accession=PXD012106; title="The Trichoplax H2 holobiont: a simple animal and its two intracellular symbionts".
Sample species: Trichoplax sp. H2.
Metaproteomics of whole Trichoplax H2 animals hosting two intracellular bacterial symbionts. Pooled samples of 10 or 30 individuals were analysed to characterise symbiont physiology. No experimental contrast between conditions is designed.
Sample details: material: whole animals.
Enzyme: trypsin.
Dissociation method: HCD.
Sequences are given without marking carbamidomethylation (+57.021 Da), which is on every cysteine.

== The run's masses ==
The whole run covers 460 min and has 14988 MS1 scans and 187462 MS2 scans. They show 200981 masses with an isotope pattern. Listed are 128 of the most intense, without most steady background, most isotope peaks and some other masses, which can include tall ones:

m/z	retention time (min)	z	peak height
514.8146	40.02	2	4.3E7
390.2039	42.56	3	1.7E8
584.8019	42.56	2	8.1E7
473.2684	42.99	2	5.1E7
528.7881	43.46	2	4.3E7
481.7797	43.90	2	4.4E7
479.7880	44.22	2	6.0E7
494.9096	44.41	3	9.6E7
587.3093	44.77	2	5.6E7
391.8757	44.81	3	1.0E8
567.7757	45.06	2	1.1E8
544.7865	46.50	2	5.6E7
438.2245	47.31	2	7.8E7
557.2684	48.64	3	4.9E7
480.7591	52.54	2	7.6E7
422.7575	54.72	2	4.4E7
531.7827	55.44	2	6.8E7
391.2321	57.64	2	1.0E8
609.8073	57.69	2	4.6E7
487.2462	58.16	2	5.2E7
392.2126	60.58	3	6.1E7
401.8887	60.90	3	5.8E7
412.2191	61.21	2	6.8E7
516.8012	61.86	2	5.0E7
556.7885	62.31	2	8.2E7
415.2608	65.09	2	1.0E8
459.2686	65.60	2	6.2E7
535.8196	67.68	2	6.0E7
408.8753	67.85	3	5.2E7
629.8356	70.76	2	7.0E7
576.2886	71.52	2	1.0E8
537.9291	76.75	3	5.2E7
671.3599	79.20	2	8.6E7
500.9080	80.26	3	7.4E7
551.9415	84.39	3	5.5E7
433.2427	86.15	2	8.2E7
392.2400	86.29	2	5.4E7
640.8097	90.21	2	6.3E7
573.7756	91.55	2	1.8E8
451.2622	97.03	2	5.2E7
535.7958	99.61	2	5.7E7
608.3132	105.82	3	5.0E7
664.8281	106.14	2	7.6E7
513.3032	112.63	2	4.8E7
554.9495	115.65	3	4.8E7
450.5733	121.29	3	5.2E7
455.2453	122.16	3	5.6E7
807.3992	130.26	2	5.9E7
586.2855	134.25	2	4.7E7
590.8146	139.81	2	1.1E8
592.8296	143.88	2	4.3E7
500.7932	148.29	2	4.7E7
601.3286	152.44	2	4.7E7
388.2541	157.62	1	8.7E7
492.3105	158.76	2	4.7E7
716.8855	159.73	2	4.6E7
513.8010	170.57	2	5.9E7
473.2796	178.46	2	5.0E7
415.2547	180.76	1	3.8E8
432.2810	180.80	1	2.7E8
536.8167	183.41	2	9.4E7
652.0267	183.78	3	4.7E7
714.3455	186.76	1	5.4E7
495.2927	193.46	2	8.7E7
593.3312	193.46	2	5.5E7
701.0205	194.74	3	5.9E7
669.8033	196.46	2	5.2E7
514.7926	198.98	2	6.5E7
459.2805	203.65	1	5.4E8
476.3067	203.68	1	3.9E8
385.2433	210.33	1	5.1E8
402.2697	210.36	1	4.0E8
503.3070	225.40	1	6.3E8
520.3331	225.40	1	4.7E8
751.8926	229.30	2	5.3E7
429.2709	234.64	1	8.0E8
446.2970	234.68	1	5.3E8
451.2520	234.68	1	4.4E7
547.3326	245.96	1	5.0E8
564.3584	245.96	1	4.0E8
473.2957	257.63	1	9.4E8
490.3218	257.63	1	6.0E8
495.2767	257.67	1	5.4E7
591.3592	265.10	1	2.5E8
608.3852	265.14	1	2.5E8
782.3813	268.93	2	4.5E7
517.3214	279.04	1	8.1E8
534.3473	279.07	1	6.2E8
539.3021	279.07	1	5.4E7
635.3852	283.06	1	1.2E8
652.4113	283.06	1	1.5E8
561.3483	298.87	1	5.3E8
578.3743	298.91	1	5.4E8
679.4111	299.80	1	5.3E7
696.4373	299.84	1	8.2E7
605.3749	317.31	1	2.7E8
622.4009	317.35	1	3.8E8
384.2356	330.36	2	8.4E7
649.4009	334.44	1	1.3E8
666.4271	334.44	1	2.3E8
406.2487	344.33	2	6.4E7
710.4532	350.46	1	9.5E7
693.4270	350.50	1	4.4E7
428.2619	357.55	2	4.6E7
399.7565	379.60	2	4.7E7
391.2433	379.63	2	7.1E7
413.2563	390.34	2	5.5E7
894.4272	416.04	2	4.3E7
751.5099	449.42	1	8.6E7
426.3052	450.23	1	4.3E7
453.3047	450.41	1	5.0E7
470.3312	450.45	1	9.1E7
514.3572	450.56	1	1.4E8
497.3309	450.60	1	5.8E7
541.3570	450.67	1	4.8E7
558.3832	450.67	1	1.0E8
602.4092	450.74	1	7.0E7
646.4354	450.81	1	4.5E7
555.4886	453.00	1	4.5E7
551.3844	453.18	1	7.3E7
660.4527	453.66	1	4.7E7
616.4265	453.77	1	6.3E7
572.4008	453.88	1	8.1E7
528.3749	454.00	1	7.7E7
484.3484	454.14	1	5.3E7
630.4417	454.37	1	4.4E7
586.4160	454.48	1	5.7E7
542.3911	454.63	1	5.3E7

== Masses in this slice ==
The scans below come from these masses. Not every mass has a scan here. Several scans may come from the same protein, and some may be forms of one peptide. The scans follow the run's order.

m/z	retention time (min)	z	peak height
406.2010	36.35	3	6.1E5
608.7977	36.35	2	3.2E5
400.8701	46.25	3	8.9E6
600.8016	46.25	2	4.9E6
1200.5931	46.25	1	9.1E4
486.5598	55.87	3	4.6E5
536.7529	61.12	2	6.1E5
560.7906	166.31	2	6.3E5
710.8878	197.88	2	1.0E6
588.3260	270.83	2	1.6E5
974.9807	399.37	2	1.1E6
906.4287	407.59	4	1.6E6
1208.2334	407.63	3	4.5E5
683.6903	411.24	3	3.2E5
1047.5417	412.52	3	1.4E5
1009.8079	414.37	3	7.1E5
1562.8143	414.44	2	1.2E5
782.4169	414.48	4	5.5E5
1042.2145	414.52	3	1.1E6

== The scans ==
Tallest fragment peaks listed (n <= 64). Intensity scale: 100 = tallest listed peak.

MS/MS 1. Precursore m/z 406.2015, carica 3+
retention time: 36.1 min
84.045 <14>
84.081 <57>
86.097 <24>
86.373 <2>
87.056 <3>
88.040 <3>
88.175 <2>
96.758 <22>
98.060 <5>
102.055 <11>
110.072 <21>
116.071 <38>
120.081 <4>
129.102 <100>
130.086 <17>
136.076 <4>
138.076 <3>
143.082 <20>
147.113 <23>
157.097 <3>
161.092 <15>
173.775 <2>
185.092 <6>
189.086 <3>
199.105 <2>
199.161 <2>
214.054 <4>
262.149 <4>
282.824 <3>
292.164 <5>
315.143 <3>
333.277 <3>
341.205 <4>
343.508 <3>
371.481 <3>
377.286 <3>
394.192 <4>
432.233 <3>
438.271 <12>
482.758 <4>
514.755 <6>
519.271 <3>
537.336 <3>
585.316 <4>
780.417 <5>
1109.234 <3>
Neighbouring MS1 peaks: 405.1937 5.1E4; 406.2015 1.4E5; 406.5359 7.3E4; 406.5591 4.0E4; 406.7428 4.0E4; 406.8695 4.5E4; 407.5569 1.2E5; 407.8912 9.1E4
Assignment: STTM(+15.99)NEVYKK - firm, 99%
Fragment annotation: Imm-E-H2O at 84.045, Imm-K-NH3 at 84.081, Imm-N at 87.056, Imm-E at 102.055, y1-H2O at 129.102, y1-NH3 at 130.086, Imm-Y at 136.076, y1 at 147.113, a2 at 161.092, b2 at 189.086, y8+++ at 343.508, y3 at 438.271, y8-CH4SO++ at 482.758, y8++ at 514.755, y4 at 537.336, y6 at 780.417

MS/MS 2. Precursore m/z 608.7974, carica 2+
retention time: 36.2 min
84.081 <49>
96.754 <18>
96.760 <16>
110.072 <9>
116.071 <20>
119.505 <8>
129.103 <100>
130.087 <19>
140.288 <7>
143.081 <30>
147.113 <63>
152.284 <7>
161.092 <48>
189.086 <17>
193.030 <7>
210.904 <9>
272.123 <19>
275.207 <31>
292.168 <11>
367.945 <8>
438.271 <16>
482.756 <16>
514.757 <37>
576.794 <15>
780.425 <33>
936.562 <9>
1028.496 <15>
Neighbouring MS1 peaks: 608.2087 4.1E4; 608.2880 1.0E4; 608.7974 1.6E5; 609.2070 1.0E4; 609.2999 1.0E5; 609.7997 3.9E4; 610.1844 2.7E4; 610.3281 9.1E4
The same neutral mass as scan 1, at another charge and at about the same time. Recurring here: scan 1's b2, y1, y3, y6 and y8++.
Assignment: STTM(+15.99)NEVYKK - firm, 99%
Fragment annotation: Imm-K-NH3 at 84.081, y1-H2O at 129.103, y1-NH3 at 130.087, y1 at 147.113, a2 at 161.092, b2 at 189.086, b3-H2O at 272.123, y2 at 275.207, y3 at 438.271, y8-CH4SO++ at 482.756, y8++ at 514.757, parent-CH4SO++ at 576.794, y6 at 780.425, y8 at 1028.496

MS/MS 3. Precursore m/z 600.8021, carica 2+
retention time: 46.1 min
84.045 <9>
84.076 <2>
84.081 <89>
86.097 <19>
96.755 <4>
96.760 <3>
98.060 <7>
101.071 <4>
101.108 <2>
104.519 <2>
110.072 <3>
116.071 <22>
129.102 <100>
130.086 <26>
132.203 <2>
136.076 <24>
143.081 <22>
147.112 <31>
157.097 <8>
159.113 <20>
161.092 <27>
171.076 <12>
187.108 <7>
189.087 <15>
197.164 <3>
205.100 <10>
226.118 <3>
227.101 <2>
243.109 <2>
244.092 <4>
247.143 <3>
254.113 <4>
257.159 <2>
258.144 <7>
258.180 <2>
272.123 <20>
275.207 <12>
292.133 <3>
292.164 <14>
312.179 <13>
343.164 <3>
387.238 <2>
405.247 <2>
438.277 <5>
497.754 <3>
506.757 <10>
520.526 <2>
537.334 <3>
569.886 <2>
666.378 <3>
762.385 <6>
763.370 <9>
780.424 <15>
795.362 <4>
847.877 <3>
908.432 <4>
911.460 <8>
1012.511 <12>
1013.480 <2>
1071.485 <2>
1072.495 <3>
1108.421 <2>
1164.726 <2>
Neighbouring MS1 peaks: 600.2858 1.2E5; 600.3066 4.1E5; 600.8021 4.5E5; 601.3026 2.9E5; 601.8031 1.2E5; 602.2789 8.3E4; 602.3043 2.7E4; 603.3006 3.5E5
Compared with scan 2, this peptide measures about 15.99 Da lighter. Shared peaks include that scan's b2, y1, y2, y3 and y6. Moved by the same mass, divided by the ion's charge: scan 2's y8 to 1012.511, y8++ to 506.757.
Assignment: STTMNEVYKK - firm, 99%
Fragment annotation: Imm-E-H2O at 84.045, Imm-K-NH3 at 84.081, Imm-K at 101.108, y1-H2O at 129.102, y1-NH3 at 130.086, Imm-Y at 136.076, y1 at 147.112, a2 at 161.092, b2-H2O at 171.076, b2 at 189.087, y2-NH3 at 258.180, b3-H2O at 272.123, y2 at 275.207, y3 at 438.277, y8-H2O++ at 497.754, y8++ at 506.757, y4 at 537.334, y5 at 666.378, y6 at 780.424, y7 at 911.460, y8 at 1012.511

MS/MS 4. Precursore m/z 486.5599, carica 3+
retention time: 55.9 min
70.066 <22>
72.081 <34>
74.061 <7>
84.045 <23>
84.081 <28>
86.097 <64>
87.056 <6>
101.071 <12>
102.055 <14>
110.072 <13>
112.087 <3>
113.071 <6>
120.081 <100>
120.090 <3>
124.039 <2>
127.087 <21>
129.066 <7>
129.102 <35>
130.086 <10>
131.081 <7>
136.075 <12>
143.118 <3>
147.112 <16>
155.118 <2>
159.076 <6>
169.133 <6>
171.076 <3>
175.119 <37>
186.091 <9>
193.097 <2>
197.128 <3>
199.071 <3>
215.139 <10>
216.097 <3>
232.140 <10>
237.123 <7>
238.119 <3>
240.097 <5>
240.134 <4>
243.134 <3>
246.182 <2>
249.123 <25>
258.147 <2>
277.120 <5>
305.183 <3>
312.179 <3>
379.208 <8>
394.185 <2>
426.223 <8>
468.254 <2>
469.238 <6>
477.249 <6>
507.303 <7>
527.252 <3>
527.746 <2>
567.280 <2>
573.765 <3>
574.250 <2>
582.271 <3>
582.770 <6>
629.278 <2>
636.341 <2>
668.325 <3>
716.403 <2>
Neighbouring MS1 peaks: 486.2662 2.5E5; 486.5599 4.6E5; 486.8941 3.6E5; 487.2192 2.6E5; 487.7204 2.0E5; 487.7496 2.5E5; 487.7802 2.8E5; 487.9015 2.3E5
Assignment: FEQSDTNEKFGR - firm, 99%
Fragment annotation: Imm-T at 74.061, Imm-E-H2O at 84.045, Imm-K-NH3 at 84.081, Imm-N at 87.056, Imm-Q at 101.071, Imm-E at 102.055, Imm-R-NH3 at 112.087, Imm-F at 120.081, y1 at 175.119, y2 at 232.140, a2 at 249.123, b2 at 277.120, y3 at 379.208, y7++ at 426.223, y4 at 507.303, y9++ at 527.252, y10-H2O++ at 582.271, y10-NH3++ at 582.770, y5 at 636.341

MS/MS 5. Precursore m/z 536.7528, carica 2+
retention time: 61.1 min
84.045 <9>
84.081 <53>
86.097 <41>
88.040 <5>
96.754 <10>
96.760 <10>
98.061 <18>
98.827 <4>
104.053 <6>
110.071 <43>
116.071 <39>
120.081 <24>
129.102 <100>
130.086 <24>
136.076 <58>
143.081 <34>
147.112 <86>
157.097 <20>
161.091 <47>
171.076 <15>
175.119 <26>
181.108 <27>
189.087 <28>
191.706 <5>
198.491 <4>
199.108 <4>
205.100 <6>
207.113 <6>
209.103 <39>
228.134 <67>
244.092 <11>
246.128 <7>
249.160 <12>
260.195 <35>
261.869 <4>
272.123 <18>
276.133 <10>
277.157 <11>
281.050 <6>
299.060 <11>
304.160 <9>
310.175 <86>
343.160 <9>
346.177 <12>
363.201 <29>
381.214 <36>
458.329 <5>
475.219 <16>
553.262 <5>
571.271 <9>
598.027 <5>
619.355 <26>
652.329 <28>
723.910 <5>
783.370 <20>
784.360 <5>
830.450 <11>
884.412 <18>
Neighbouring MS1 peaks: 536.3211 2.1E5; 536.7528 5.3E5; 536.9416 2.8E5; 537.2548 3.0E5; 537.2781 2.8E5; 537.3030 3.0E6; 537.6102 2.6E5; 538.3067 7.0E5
Compared with scan 3, this peptide measures about 128.10 Da lighter. Recurring here: scan 3's b2 and y1. Moved by the same mass: that scan's y3 to 310.175 (y2 here), y6 to 652.329 (y5 here), y7 to 783.370 (y6 here), y8 to 884.412 (y7 here).
Assignment: STTMNEVYK - firm, 99%
Fragment annotation: Imm-E-H2O at 84.045, Imm-K-NH3 at 84.081, Imm-M at 104.053, y1-H2O at 129.102, y1-NH3 at 130.086, Imm-Y at 136.076, y1 at 147.112, a2 at 161.091, b2-H2O at 171.076, b2 at 189.087, b3-H2O at 272.123, y2 at 310.175, int. NEV at 343.160, y5 at 652.329, y6 at 783.370, y7 at 884.412

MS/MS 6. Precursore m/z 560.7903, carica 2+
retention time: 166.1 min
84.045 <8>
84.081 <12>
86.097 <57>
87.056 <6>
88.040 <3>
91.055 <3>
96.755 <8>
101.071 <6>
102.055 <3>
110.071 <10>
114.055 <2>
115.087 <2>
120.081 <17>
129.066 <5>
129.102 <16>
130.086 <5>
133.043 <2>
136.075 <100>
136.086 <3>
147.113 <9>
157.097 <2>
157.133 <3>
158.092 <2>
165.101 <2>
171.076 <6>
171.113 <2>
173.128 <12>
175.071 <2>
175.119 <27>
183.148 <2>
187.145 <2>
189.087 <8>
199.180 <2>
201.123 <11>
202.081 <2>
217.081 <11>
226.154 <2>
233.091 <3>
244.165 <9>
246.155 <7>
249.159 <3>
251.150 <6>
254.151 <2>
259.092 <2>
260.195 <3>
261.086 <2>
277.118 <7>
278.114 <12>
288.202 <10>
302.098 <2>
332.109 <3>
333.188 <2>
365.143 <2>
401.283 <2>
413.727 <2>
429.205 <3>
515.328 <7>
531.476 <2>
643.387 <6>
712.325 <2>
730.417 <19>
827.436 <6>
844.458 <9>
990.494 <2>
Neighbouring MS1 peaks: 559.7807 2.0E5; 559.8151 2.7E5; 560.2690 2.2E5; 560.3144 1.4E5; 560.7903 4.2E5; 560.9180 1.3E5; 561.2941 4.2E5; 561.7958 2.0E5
Assignment: (+42.01)-AYNSQNLIR - firm, 99%
Fragment annotation: Imm-Q-NH3 at 84.045, Imm-L/I at 86.097, Imm-N at 87.056, Imm-Q at 101.071, b1 at 114.055, Imm-Y at 136.075, y1-NH3 at 158.092, y1 at 175.119, int. NS at 202.081, b2 at 277.118, int. YN at 278.114, y2 at 288.202, int. YNS at 365.143, y3 at 401.283, y7-H2O++ at 413.727, y4 at 515.328, y5 at 643.387, y6 at 730.417, y7-NH3 at 827.436, y7 at 844.458, y8-NH3 at 990.494

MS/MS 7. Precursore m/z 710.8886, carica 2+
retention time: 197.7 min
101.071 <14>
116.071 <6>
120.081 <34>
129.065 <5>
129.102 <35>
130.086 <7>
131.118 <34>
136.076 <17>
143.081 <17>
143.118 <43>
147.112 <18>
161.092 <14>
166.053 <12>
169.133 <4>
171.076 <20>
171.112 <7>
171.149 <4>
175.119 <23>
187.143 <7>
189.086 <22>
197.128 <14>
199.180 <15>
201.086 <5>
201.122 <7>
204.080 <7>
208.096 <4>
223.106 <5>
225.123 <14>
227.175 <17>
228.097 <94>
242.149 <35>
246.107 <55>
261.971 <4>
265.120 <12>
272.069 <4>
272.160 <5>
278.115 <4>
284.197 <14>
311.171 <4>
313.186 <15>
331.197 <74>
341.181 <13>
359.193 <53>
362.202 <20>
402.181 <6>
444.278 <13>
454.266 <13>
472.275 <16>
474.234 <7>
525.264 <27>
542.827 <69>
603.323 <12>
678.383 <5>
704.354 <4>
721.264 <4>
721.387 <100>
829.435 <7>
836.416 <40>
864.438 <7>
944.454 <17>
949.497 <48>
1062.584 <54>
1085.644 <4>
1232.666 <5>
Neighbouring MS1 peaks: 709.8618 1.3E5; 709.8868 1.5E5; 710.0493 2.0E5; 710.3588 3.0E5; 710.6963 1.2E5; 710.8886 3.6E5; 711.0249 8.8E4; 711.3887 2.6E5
Assignment: STGIILDPVYNTK - firm, 99%
Fragment annotation: y1-H2O at 129.102, y1-NH3 at 130.086, Imm-Y at 136.076, int. GI-CO at 143.118, y1 at 147.112, a2 at 161.092, int. PV-CO at 169.133, b2-H2O at 171.076, int. GI at 171.112, b2 at 189.086, int. PV at 197.128, int. II-CO at 199.180, int. II at 227.175, b3-H2O at 228.097, b3 at 246.107, int. TGI at 272.160, int. YN at 278.115, int. GII at 284.197, a4 at 331.197, b4-H2O at 341.181, b4 at 359.193, y3 at 362.202, a5 at 444.278, b5-H2O at 454.266, b5 at 472.275, int. PVYN at 474.234, y4 at 525.264, y6-NH3 at 704.354, y6 at 721.387, y7 at 836.416, y8 at 949.497, y9 at 1062.584

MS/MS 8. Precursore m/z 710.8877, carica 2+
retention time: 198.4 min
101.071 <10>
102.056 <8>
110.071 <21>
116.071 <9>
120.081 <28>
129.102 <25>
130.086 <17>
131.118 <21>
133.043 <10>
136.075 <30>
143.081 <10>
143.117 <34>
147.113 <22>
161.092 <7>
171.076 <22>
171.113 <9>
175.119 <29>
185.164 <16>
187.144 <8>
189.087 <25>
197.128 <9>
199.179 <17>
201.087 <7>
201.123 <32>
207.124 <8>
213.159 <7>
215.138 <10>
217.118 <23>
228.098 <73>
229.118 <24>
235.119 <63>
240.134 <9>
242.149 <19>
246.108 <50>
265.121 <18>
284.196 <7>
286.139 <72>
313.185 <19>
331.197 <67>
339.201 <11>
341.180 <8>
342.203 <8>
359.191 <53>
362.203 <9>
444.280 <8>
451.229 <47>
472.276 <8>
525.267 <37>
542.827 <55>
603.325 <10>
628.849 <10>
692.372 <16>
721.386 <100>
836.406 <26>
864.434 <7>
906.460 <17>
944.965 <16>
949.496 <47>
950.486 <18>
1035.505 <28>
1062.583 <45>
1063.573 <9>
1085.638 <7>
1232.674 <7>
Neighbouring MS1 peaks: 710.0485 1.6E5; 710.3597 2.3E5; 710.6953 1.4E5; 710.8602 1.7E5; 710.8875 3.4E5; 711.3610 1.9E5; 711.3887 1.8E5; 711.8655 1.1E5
The same precursor as scan 7. Shared peaks include scan 7's b5, y1, y3, y4, y6, y7, y8 and y9.
Assignment: STGIILDPVYNTK - firm, 99%
Fragment annotation: y1-H2O at 129.102, y1-NH3 at 130.086, Imm-Y at 136.075, y1 at 147.113, a2 at 161.092, b2-H2O at 171.076, b2 at 189.087, b3-H2O at 228.098, b3 at 246.108, int. GII at 284.196, a4 at 331.197, b4-H2O at 341.180, int. ILD at 342.203, b4 at 359.191, y3 at 362.203, a5 at 444.280, b5 at 472.276, y4 at 525.267, y6 at 721.386, y7 at 836.406, y8 at 949.496, y9 at 1062.583

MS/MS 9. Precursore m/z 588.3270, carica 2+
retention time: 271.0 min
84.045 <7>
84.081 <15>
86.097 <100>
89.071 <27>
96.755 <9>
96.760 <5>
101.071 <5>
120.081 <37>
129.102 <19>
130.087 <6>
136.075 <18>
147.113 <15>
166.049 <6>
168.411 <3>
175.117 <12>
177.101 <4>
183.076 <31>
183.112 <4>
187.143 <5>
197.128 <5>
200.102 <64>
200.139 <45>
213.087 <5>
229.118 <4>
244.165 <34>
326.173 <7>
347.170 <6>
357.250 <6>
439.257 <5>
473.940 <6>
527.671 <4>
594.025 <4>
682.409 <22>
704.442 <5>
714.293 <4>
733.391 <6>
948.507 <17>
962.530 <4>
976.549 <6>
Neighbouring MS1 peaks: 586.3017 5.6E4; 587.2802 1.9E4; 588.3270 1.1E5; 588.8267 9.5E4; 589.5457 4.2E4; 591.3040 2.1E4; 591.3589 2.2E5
Assignment: AQFFPDILPK - firm, 99%
Fragment annotation: Imm-Q-NH3 at 84.045, Imm-K-NH3 at 84.081, Imm-L/I at 86.097, Imm-Q at 101.071, Imm-F at 120.081, y1-H2O at 129.102, y1-NH3 at 130.087, y1 at 147.113, b2-NH3 at 183.076, b2 at 200.102, int. PD at 213.087, int. DI at 229.118, y2 at 244.165, int. PDI at 326.173, b3 at 347.170, y3 at 357.250, int. PDIL at 439.257, y6 at 682.409, y8 at 976.549

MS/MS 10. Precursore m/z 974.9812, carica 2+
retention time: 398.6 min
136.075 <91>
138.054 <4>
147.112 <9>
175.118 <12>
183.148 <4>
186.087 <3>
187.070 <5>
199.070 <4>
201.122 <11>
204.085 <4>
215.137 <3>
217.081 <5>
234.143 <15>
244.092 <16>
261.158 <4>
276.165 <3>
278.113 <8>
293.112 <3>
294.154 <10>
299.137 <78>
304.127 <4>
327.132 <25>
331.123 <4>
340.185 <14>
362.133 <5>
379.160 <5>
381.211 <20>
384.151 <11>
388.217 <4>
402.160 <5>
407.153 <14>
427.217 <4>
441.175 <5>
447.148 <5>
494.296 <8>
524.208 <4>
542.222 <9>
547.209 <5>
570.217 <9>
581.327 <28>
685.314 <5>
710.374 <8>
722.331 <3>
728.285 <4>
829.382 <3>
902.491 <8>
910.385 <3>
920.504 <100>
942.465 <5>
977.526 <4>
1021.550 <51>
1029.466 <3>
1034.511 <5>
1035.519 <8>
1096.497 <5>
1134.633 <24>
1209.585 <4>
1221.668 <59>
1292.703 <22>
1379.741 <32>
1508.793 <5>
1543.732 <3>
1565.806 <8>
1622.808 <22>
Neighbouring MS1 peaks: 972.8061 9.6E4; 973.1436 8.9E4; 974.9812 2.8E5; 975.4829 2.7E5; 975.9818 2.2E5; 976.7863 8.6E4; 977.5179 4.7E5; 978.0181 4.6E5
Assignment: YYGGESASLTPLESLFSK - firm, 99%
Fragment annotation: Imm-Y at 136.075, y1 at 147.112, int. GE at 187.070, int. ES-H2O at 199.070, int. SL at 201.122, int. LT at 215.137, int. ES at 217.081, y2 at 234.143, int. GGE at 244.092, int. LF at 261.158, int. YGG at 278.113, a2 at 299.137, b2 at 327.132, int. GGES at 331.123, int. PLE at 340.185, y3 at 381.211, b3 at 384.151, int. YGGE at 407.153, int. PLES at 427.217, b4 at 441.175, y4 at 494.296, a5 at 542.222, b5 at 570.217, y5 at 581.327, y6 at 710.374, b7 at 728.285, y8-H2O at 902.491, b9-H2O at 910.385, y8 at 920.504, y9 at 1021.550, y10 at 1134.633, y11 at 1221.668, y12 at 1292.703, y13 at 1379.741, y15 at 1565.806, y16 at 1622.808

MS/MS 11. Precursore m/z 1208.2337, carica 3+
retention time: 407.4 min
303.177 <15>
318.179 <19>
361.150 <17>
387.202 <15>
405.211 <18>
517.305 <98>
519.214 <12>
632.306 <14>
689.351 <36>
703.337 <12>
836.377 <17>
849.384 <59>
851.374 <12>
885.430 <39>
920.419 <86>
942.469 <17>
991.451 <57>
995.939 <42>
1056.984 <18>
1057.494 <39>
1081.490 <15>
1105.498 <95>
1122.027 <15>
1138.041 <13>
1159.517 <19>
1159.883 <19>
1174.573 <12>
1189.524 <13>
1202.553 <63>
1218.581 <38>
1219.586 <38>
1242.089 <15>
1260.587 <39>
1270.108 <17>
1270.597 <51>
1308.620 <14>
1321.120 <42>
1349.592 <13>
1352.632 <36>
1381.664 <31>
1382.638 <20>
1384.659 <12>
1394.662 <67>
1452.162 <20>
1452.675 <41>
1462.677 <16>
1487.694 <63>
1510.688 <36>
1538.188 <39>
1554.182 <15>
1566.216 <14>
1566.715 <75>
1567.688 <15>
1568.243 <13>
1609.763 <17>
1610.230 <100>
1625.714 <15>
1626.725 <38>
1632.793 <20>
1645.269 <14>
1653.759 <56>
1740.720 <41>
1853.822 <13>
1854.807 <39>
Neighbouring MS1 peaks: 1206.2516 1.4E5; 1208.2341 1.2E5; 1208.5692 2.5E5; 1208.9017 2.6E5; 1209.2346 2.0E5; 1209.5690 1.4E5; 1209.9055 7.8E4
Assignment: FGLSSGTADFTGHALGLHLDDEYLNAACGDTIQR - firm, 99%
Fragment annotation: y2 at 303.177, b3 at 318.179, b4-H2O at 387.202, b4 at 405.211, y4 at 517.305, b7-H2O at 632.306, y6 at 689.351, b8-H2O at 703.337, b9 at 836.377, y7 at 849.384, b18++ at 885.430, y8 at 920.419, y9 at 991.451, y17++ at 995.939, b21++ at 1056.984, b21++ M+1 at 1057.494, y10 at 1105.498, parent-NH3+++ at 1202.553, y11 at 1218.581, y11 M+1 at 1219.586, y23++ at 1270.108, b14 at 1349.592, b15 at 1462.677, y13 at 1510.688, y29++ at 1566.216, y14 at 1625.714, b17 at 1632.793, y15 at 1740.720, y16 at 1853.822

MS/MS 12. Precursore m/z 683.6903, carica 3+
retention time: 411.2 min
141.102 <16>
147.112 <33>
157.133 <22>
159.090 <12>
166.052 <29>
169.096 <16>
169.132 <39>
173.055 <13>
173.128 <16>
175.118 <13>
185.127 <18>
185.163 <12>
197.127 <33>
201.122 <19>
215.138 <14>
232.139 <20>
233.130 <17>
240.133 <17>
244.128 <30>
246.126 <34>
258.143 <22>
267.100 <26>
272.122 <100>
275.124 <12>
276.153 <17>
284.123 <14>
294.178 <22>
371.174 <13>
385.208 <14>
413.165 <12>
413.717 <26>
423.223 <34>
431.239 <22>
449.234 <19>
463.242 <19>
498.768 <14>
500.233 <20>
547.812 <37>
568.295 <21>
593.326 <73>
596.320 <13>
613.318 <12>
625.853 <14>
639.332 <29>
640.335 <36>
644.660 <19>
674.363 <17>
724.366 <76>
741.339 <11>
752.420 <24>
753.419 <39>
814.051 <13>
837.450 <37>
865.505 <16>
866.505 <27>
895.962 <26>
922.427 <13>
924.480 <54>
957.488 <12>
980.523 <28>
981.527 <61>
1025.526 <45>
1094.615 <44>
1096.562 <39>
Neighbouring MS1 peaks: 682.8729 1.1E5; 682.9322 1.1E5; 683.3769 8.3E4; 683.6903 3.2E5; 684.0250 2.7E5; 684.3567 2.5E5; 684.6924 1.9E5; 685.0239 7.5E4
Assignment: VPADEKEALATSLMGLFEK - firm, 99%
Fragment annotation: y1 at 147.112, a2 at 169.132, b2 at 197.127, y2-H2O at 258.143, y2 at 276.153, int. PAD at 284.123, int. EALA at 385.208, int. PADE at 413.165, y3 at 423.223, y5 at 593.326, y11-H2O++ at 596.320, y6 at 724.366, y7 at 837.450, y8 at 924.480, y9 at 1025.526, y10 at 1096.562

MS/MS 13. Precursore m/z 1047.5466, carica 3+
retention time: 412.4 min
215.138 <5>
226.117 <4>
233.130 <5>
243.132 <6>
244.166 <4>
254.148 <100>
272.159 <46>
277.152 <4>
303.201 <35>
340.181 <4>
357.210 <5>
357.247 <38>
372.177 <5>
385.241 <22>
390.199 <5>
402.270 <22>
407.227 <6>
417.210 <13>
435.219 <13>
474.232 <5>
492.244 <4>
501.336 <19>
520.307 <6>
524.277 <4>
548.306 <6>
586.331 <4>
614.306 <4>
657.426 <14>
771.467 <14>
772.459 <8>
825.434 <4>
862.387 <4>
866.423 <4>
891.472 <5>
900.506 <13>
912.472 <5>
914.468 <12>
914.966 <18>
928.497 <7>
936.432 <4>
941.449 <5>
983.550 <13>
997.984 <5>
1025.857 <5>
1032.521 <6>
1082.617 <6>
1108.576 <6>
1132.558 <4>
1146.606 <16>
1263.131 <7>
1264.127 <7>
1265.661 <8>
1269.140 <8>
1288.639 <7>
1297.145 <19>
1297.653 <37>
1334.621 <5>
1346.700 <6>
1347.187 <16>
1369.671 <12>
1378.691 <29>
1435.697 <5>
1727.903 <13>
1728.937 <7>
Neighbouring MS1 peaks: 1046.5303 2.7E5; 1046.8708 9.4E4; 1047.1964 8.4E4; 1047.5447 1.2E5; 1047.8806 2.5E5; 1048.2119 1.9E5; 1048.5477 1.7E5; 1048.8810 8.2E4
Assignment: LSAIYGGTYMLDKPIEELVM(+15.99)ENGVVVGVK - good, 90%
Fragment annotation: int. IE-CO at 215.138, int. IE at 243.132, a3 at 244.166, b3-H2O at 254.148, b3 at 272.159, int. IY at 277.152, y3 at 303.201, int. LDK at 357.210, a4 at 357.247, int. IEE at 372.177, b4 at 385.241, y4 at 402.270, int. SAIY at 435.219, y5 at 501.336, a5 at 520.307, y10++ at 524.277, b5 at 548.306, y7 at 657.426, y8 at 771.467, y9 at 900.506, y17++ at 928.497, b17++ at 941.449, y10-CH4SO at 983.550, y11-CH4SO at 1082.617, y11 at 1146.606, y24-NH3++ at 1288.639, y24++ at 1297.145, y24++ M+1 at 1297.653, y25-H2O++ at 1369.671, y25++ at 1378.691, y16 at 1727.903

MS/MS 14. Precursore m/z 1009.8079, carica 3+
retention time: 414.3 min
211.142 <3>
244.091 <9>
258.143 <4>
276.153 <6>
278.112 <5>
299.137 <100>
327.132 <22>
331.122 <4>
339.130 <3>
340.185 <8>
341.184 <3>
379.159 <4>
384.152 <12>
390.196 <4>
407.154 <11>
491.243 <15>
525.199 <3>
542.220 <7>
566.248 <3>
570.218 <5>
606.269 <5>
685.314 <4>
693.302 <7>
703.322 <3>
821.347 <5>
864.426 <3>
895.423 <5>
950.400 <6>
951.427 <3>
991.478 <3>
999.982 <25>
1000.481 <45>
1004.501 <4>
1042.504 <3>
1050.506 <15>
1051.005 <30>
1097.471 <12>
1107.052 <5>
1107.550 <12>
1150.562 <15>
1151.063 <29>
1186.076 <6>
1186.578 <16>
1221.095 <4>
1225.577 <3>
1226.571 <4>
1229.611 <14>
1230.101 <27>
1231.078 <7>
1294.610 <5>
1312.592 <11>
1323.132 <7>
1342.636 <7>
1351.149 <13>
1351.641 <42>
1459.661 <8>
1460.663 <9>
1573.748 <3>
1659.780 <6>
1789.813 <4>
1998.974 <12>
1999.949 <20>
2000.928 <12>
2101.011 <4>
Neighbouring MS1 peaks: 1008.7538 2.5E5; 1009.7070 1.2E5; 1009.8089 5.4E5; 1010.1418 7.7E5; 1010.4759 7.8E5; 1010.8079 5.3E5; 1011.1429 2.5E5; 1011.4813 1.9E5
Against scan 10, the neutral mass is about 1078.45 Da heavier. The peaks in common include that scan's b2, b3 and b5. Shifted by that mass: scan 10's y1 to 1225.577 (y10 here), y2 to 1312.592 (y11 here), y3 to 1459.661 (y12 here), y5 to 1659.780 (y14 here), y8 to 1998.974 (y17 here).
Assignment: YYGGESASLTPLESLFSKFEQSDTNEK - firm, 99%
Fragment annotation: int. PL at 211.142, int. NE at 244.091, y2-H2O at 258.143, y2 at 276.153, int. YGG at 278.112, a2 at 299.137, b2 at 327.132, int. QSD at 331.122, int. PLE at 340.185, b3 at 384.152, y3 at 390.196, int. YGGE at 407.154, y4 at 491.243, a5 at 542.220, b5 at 570.218, y5 at 606.269, y6 at 693.302, y8 at 950.400, y17-NH3++ at 991.478, y17++ at 999.982, y17++ M+1 at 1000.481, y18++ at 1050.506, y18++ M+1 at 1051.005, y9 at 1097.471, y19++ at 1107.052, y19++ M+1 at 1107.550, y20++ at 1150.562, y20++ M+1 at 1151.063, y21++ at 1186.076, y22-NH3++ at 1221.095, y10 at 1225.577, y10 M+1 at 1226.571, y22++ at 1229.611, y11 at 1312.592, y25-NH3++ at 1342.636, y25++ at 1351.149, y25++ M+1 at 1351.641, y12 at 1459.661, y12 M+1 at 1460.663, y14 at 1659.780, y17 at 1998.974

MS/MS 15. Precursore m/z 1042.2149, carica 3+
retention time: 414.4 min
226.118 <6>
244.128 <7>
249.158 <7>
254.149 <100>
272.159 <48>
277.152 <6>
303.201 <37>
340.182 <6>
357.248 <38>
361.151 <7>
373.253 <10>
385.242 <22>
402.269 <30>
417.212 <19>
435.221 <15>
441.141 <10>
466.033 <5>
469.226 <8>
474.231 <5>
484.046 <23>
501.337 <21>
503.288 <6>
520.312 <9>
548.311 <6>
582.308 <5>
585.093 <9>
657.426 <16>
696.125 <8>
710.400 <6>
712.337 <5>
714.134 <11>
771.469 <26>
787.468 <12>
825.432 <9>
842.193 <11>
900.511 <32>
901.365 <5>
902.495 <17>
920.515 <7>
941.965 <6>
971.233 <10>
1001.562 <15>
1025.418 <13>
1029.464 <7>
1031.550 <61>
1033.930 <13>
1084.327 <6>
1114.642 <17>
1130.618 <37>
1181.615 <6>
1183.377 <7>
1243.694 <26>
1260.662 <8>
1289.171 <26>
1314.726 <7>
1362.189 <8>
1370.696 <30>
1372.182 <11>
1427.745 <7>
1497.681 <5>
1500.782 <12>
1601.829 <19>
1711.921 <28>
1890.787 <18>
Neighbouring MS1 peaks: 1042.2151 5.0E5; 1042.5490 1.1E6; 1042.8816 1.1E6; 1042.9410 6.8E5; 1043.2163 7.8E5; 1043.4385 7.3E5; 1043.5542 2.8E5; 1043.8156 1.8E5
Relative to scan 13, the neutral mass is about 16.00 Da lighter. Shared peaks include that scan's b4, b5, y3, y4, y5, y7, y8 and y9. Shifted by that mass, divided by the ion's charge: scan 13's y11 to 1130.618, y16 to 1711.921, y17++ to 920.515, y24++ to 1289.171, y25++ to 1370.696.
Assignment: LSAIYGGTYMLDKPIEELVMENGVVVGVK - firm, 99%
Fragment annotation: int. DK at 244.128, int. IY-CO at 249.158, b3-H2O at 254.149, b3 at 272.159, int. IY at 277.152, y3 at 303.201, int. PIE at 340.182, a4 at 357.248, b4 at 385.242, y4 at 402.269, int. SAIY at 435.221, int. PIEE at 469.226, y5 at 501.337, a5 at 520.312, b5 at 548.311, int. PIEEL at 582.308, y7 at 657.426, y8 at 771.469, y9 at 900.511, y17++ at 920.515, y10 at 1031.550, y11 at 1130.618, y21++ at 1181.615, y12 at 1243.694, y23++ at 1260.662, y24++ at 1289.171, b25++ at 1362.189, y25++ at 1370.696, y16 at 1711.921

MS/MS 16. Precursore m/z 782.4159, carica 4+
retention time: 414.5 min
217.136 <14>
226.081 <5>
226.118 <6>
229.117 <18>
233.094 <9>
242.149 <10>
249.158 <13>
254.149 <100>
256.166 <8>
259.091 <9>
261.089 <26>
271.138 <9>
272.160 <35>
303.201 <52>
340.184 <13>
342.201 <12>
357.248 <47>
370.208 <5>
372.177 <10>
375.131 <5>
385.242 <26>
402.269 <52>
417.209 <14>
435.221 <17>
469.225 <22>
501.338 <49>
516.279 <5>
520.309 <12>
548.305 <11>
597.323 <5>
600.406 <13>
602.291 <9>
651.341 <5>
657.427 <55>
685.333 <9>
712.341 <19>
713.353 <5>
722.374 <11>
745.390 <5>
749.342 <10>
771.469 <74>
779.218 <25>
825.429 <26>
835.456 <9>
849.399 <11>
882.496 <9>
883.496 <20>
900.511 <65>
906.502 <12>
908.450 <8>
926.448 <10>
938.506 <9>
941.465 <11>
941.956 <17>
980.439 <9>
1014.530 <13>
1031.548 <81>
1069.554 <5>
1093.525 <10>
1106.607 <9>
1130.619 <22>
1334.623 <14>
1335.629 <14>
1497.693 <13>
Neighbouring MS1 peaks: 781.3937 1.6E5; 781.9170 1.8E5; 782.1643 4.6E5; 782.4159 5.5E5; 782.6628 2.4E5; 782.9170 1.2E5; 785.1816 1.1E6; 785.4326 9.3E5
Assignment: LSAIYGGTYMLDKPIEELVMENGVVVGVK selected as M+2 - firm, 99%
Fragment annotation: int. LD at 229.117, int. ME-CO at 233.094, b3-H2O at 254.149, int. GVV at 256.166, int. EE at 259.091, int. ME at 261.089, int. NGV at 271.138, b3 at 272.160, y3 at 303.201, int. PIE at 340.184, int. ELV at 342.201, a4 at 357.248, int. NGVV at 370.208, int. IEE at 372.177, int. MEN at 375.131, b4 at 385.242, y4 at 402.269, int. SAIY at 435.221, int. PIEE at 469.225, y5 at 501.338, y10++ at 516.279, a5 at 520.309, b5 at 548.305, y6 at 600.406, y7 at 657.427, b8-H2O at 745.390, y8 at 771.469, y9-H2O at 882.496, y9-H2O M+1 at 883.496, y9 at 900.511, b9-H2O at 908.450, b17++ at 941.465, y10-NH3 at 1014.530, y10 at 1031.548, y11 at 1130.619

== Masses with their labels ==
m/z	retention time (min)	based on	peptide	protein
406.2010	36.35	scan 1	STTM(+15.99)NEVYKK	Rab GDP dissociation inhibitor (B3RUT3)
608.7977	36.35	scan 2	STTM(+15.99)NEVYKK	Rab GDP dissociation inhibitor (B3RUT3)
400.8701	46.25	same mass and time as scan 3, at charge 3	STTMNEVYKK	Rab GDP dissociation inhibitor (B3RUT3)
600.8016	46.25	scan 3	STTMNEVYKK	Rab GDP dissociation inhibitor (B3RUT3)
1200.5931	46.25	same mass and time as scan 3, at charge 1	STTMNEVYKK	Rab GDP dissociation inhibitor (B3RUT3)
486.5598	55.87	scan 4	FEQSDTNEKFGR	Rab GDP dissociation inhibitor (B3RUT3)
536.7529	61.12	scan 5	STTMNEVYK	Rab GDP dissociation inhibitor (B3RUT3)
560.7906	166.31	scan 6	(+42.01)-AYNSQNLIR	Tryptophan synthase beta chain-like PALP domain-containing protein (B3RP97)
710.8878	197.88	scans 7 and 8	STGIILDPVYNTK	Tryptophan synthase beta chain-like PALP domain-containing protein (B3RP97)
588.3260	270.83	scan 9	AQFFPDILPK	Tryptophan synthase beta chain-like PALP domain-containing protein (B3RP97)
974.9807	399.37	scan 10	YYGGESASLTPLESLFSK	Rab GDP dissociation inhibitor (B3RUT3)
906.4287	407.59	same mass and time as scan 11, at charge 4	FGLSSGTADFTGHALGLHLDDEYLNAACGDTIQR	Rab GDP dissociation inhibitor (B3RUT3)
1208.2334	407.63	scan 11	FGLSSGTADFTGHALGLHLDDEYLNAACGDTIQR	Rab GDP dissociation inhibitor (B3RUT3)
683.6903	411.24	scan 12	VPADEKEALATSLMGLFEK	Rab GDP dissociation inhibitor (B3RUT3)
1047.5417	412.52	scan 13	LSAIYGGTYMLDKPIEELVM(+15.99)ENGVVVGVK	Rab GDP dissociation inhibitor (B3RUT3)
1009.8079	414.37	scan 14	YYGGESASLTPLESLFSKFEQSDTNEK	Rab GDP dissociation inhibitor (B3RUT3)
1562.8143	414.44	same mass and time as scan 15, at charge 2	LSAIYGGTYMLDKPIEELVMENGVVVGVK	Rab GDP dissociation inhibitor (B3RUT3)
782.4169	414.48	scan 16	LSAIYGGTYMLDKPIEELVMENGVVVGVK selected as M+2	Rab GDP dissociation inhibitor (B3RUT3)
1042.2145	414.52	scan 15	LSAIYGGTYMLDKPIEELVMENGVVVGVK	Rab GDP dissociation inhibitor (B3RUT3)

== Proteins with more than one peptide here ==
- Scans 1, 2, 3, 4, 5, 10, 11, 12, 13, 14, 15 and 16: 8 peptides of Rab GDP dissociation inhibitor (TRIADDRAFT_35792, B3RUT3, Trichoplax adhaerens). These scans cover residues 38-67, 118-136, 164-207 and 240-268 of its 442 residues.
- Scans 6, 7, 8 and 9: 3 peptides of Tryptophan synthase beta chain-like PALP domain-containing protein (TRIADDRAFT_53453, B3RP97, Trichoplax adhaerens). These scans cover residues 2-10, 156-165 and 305-317 of its 383 residues.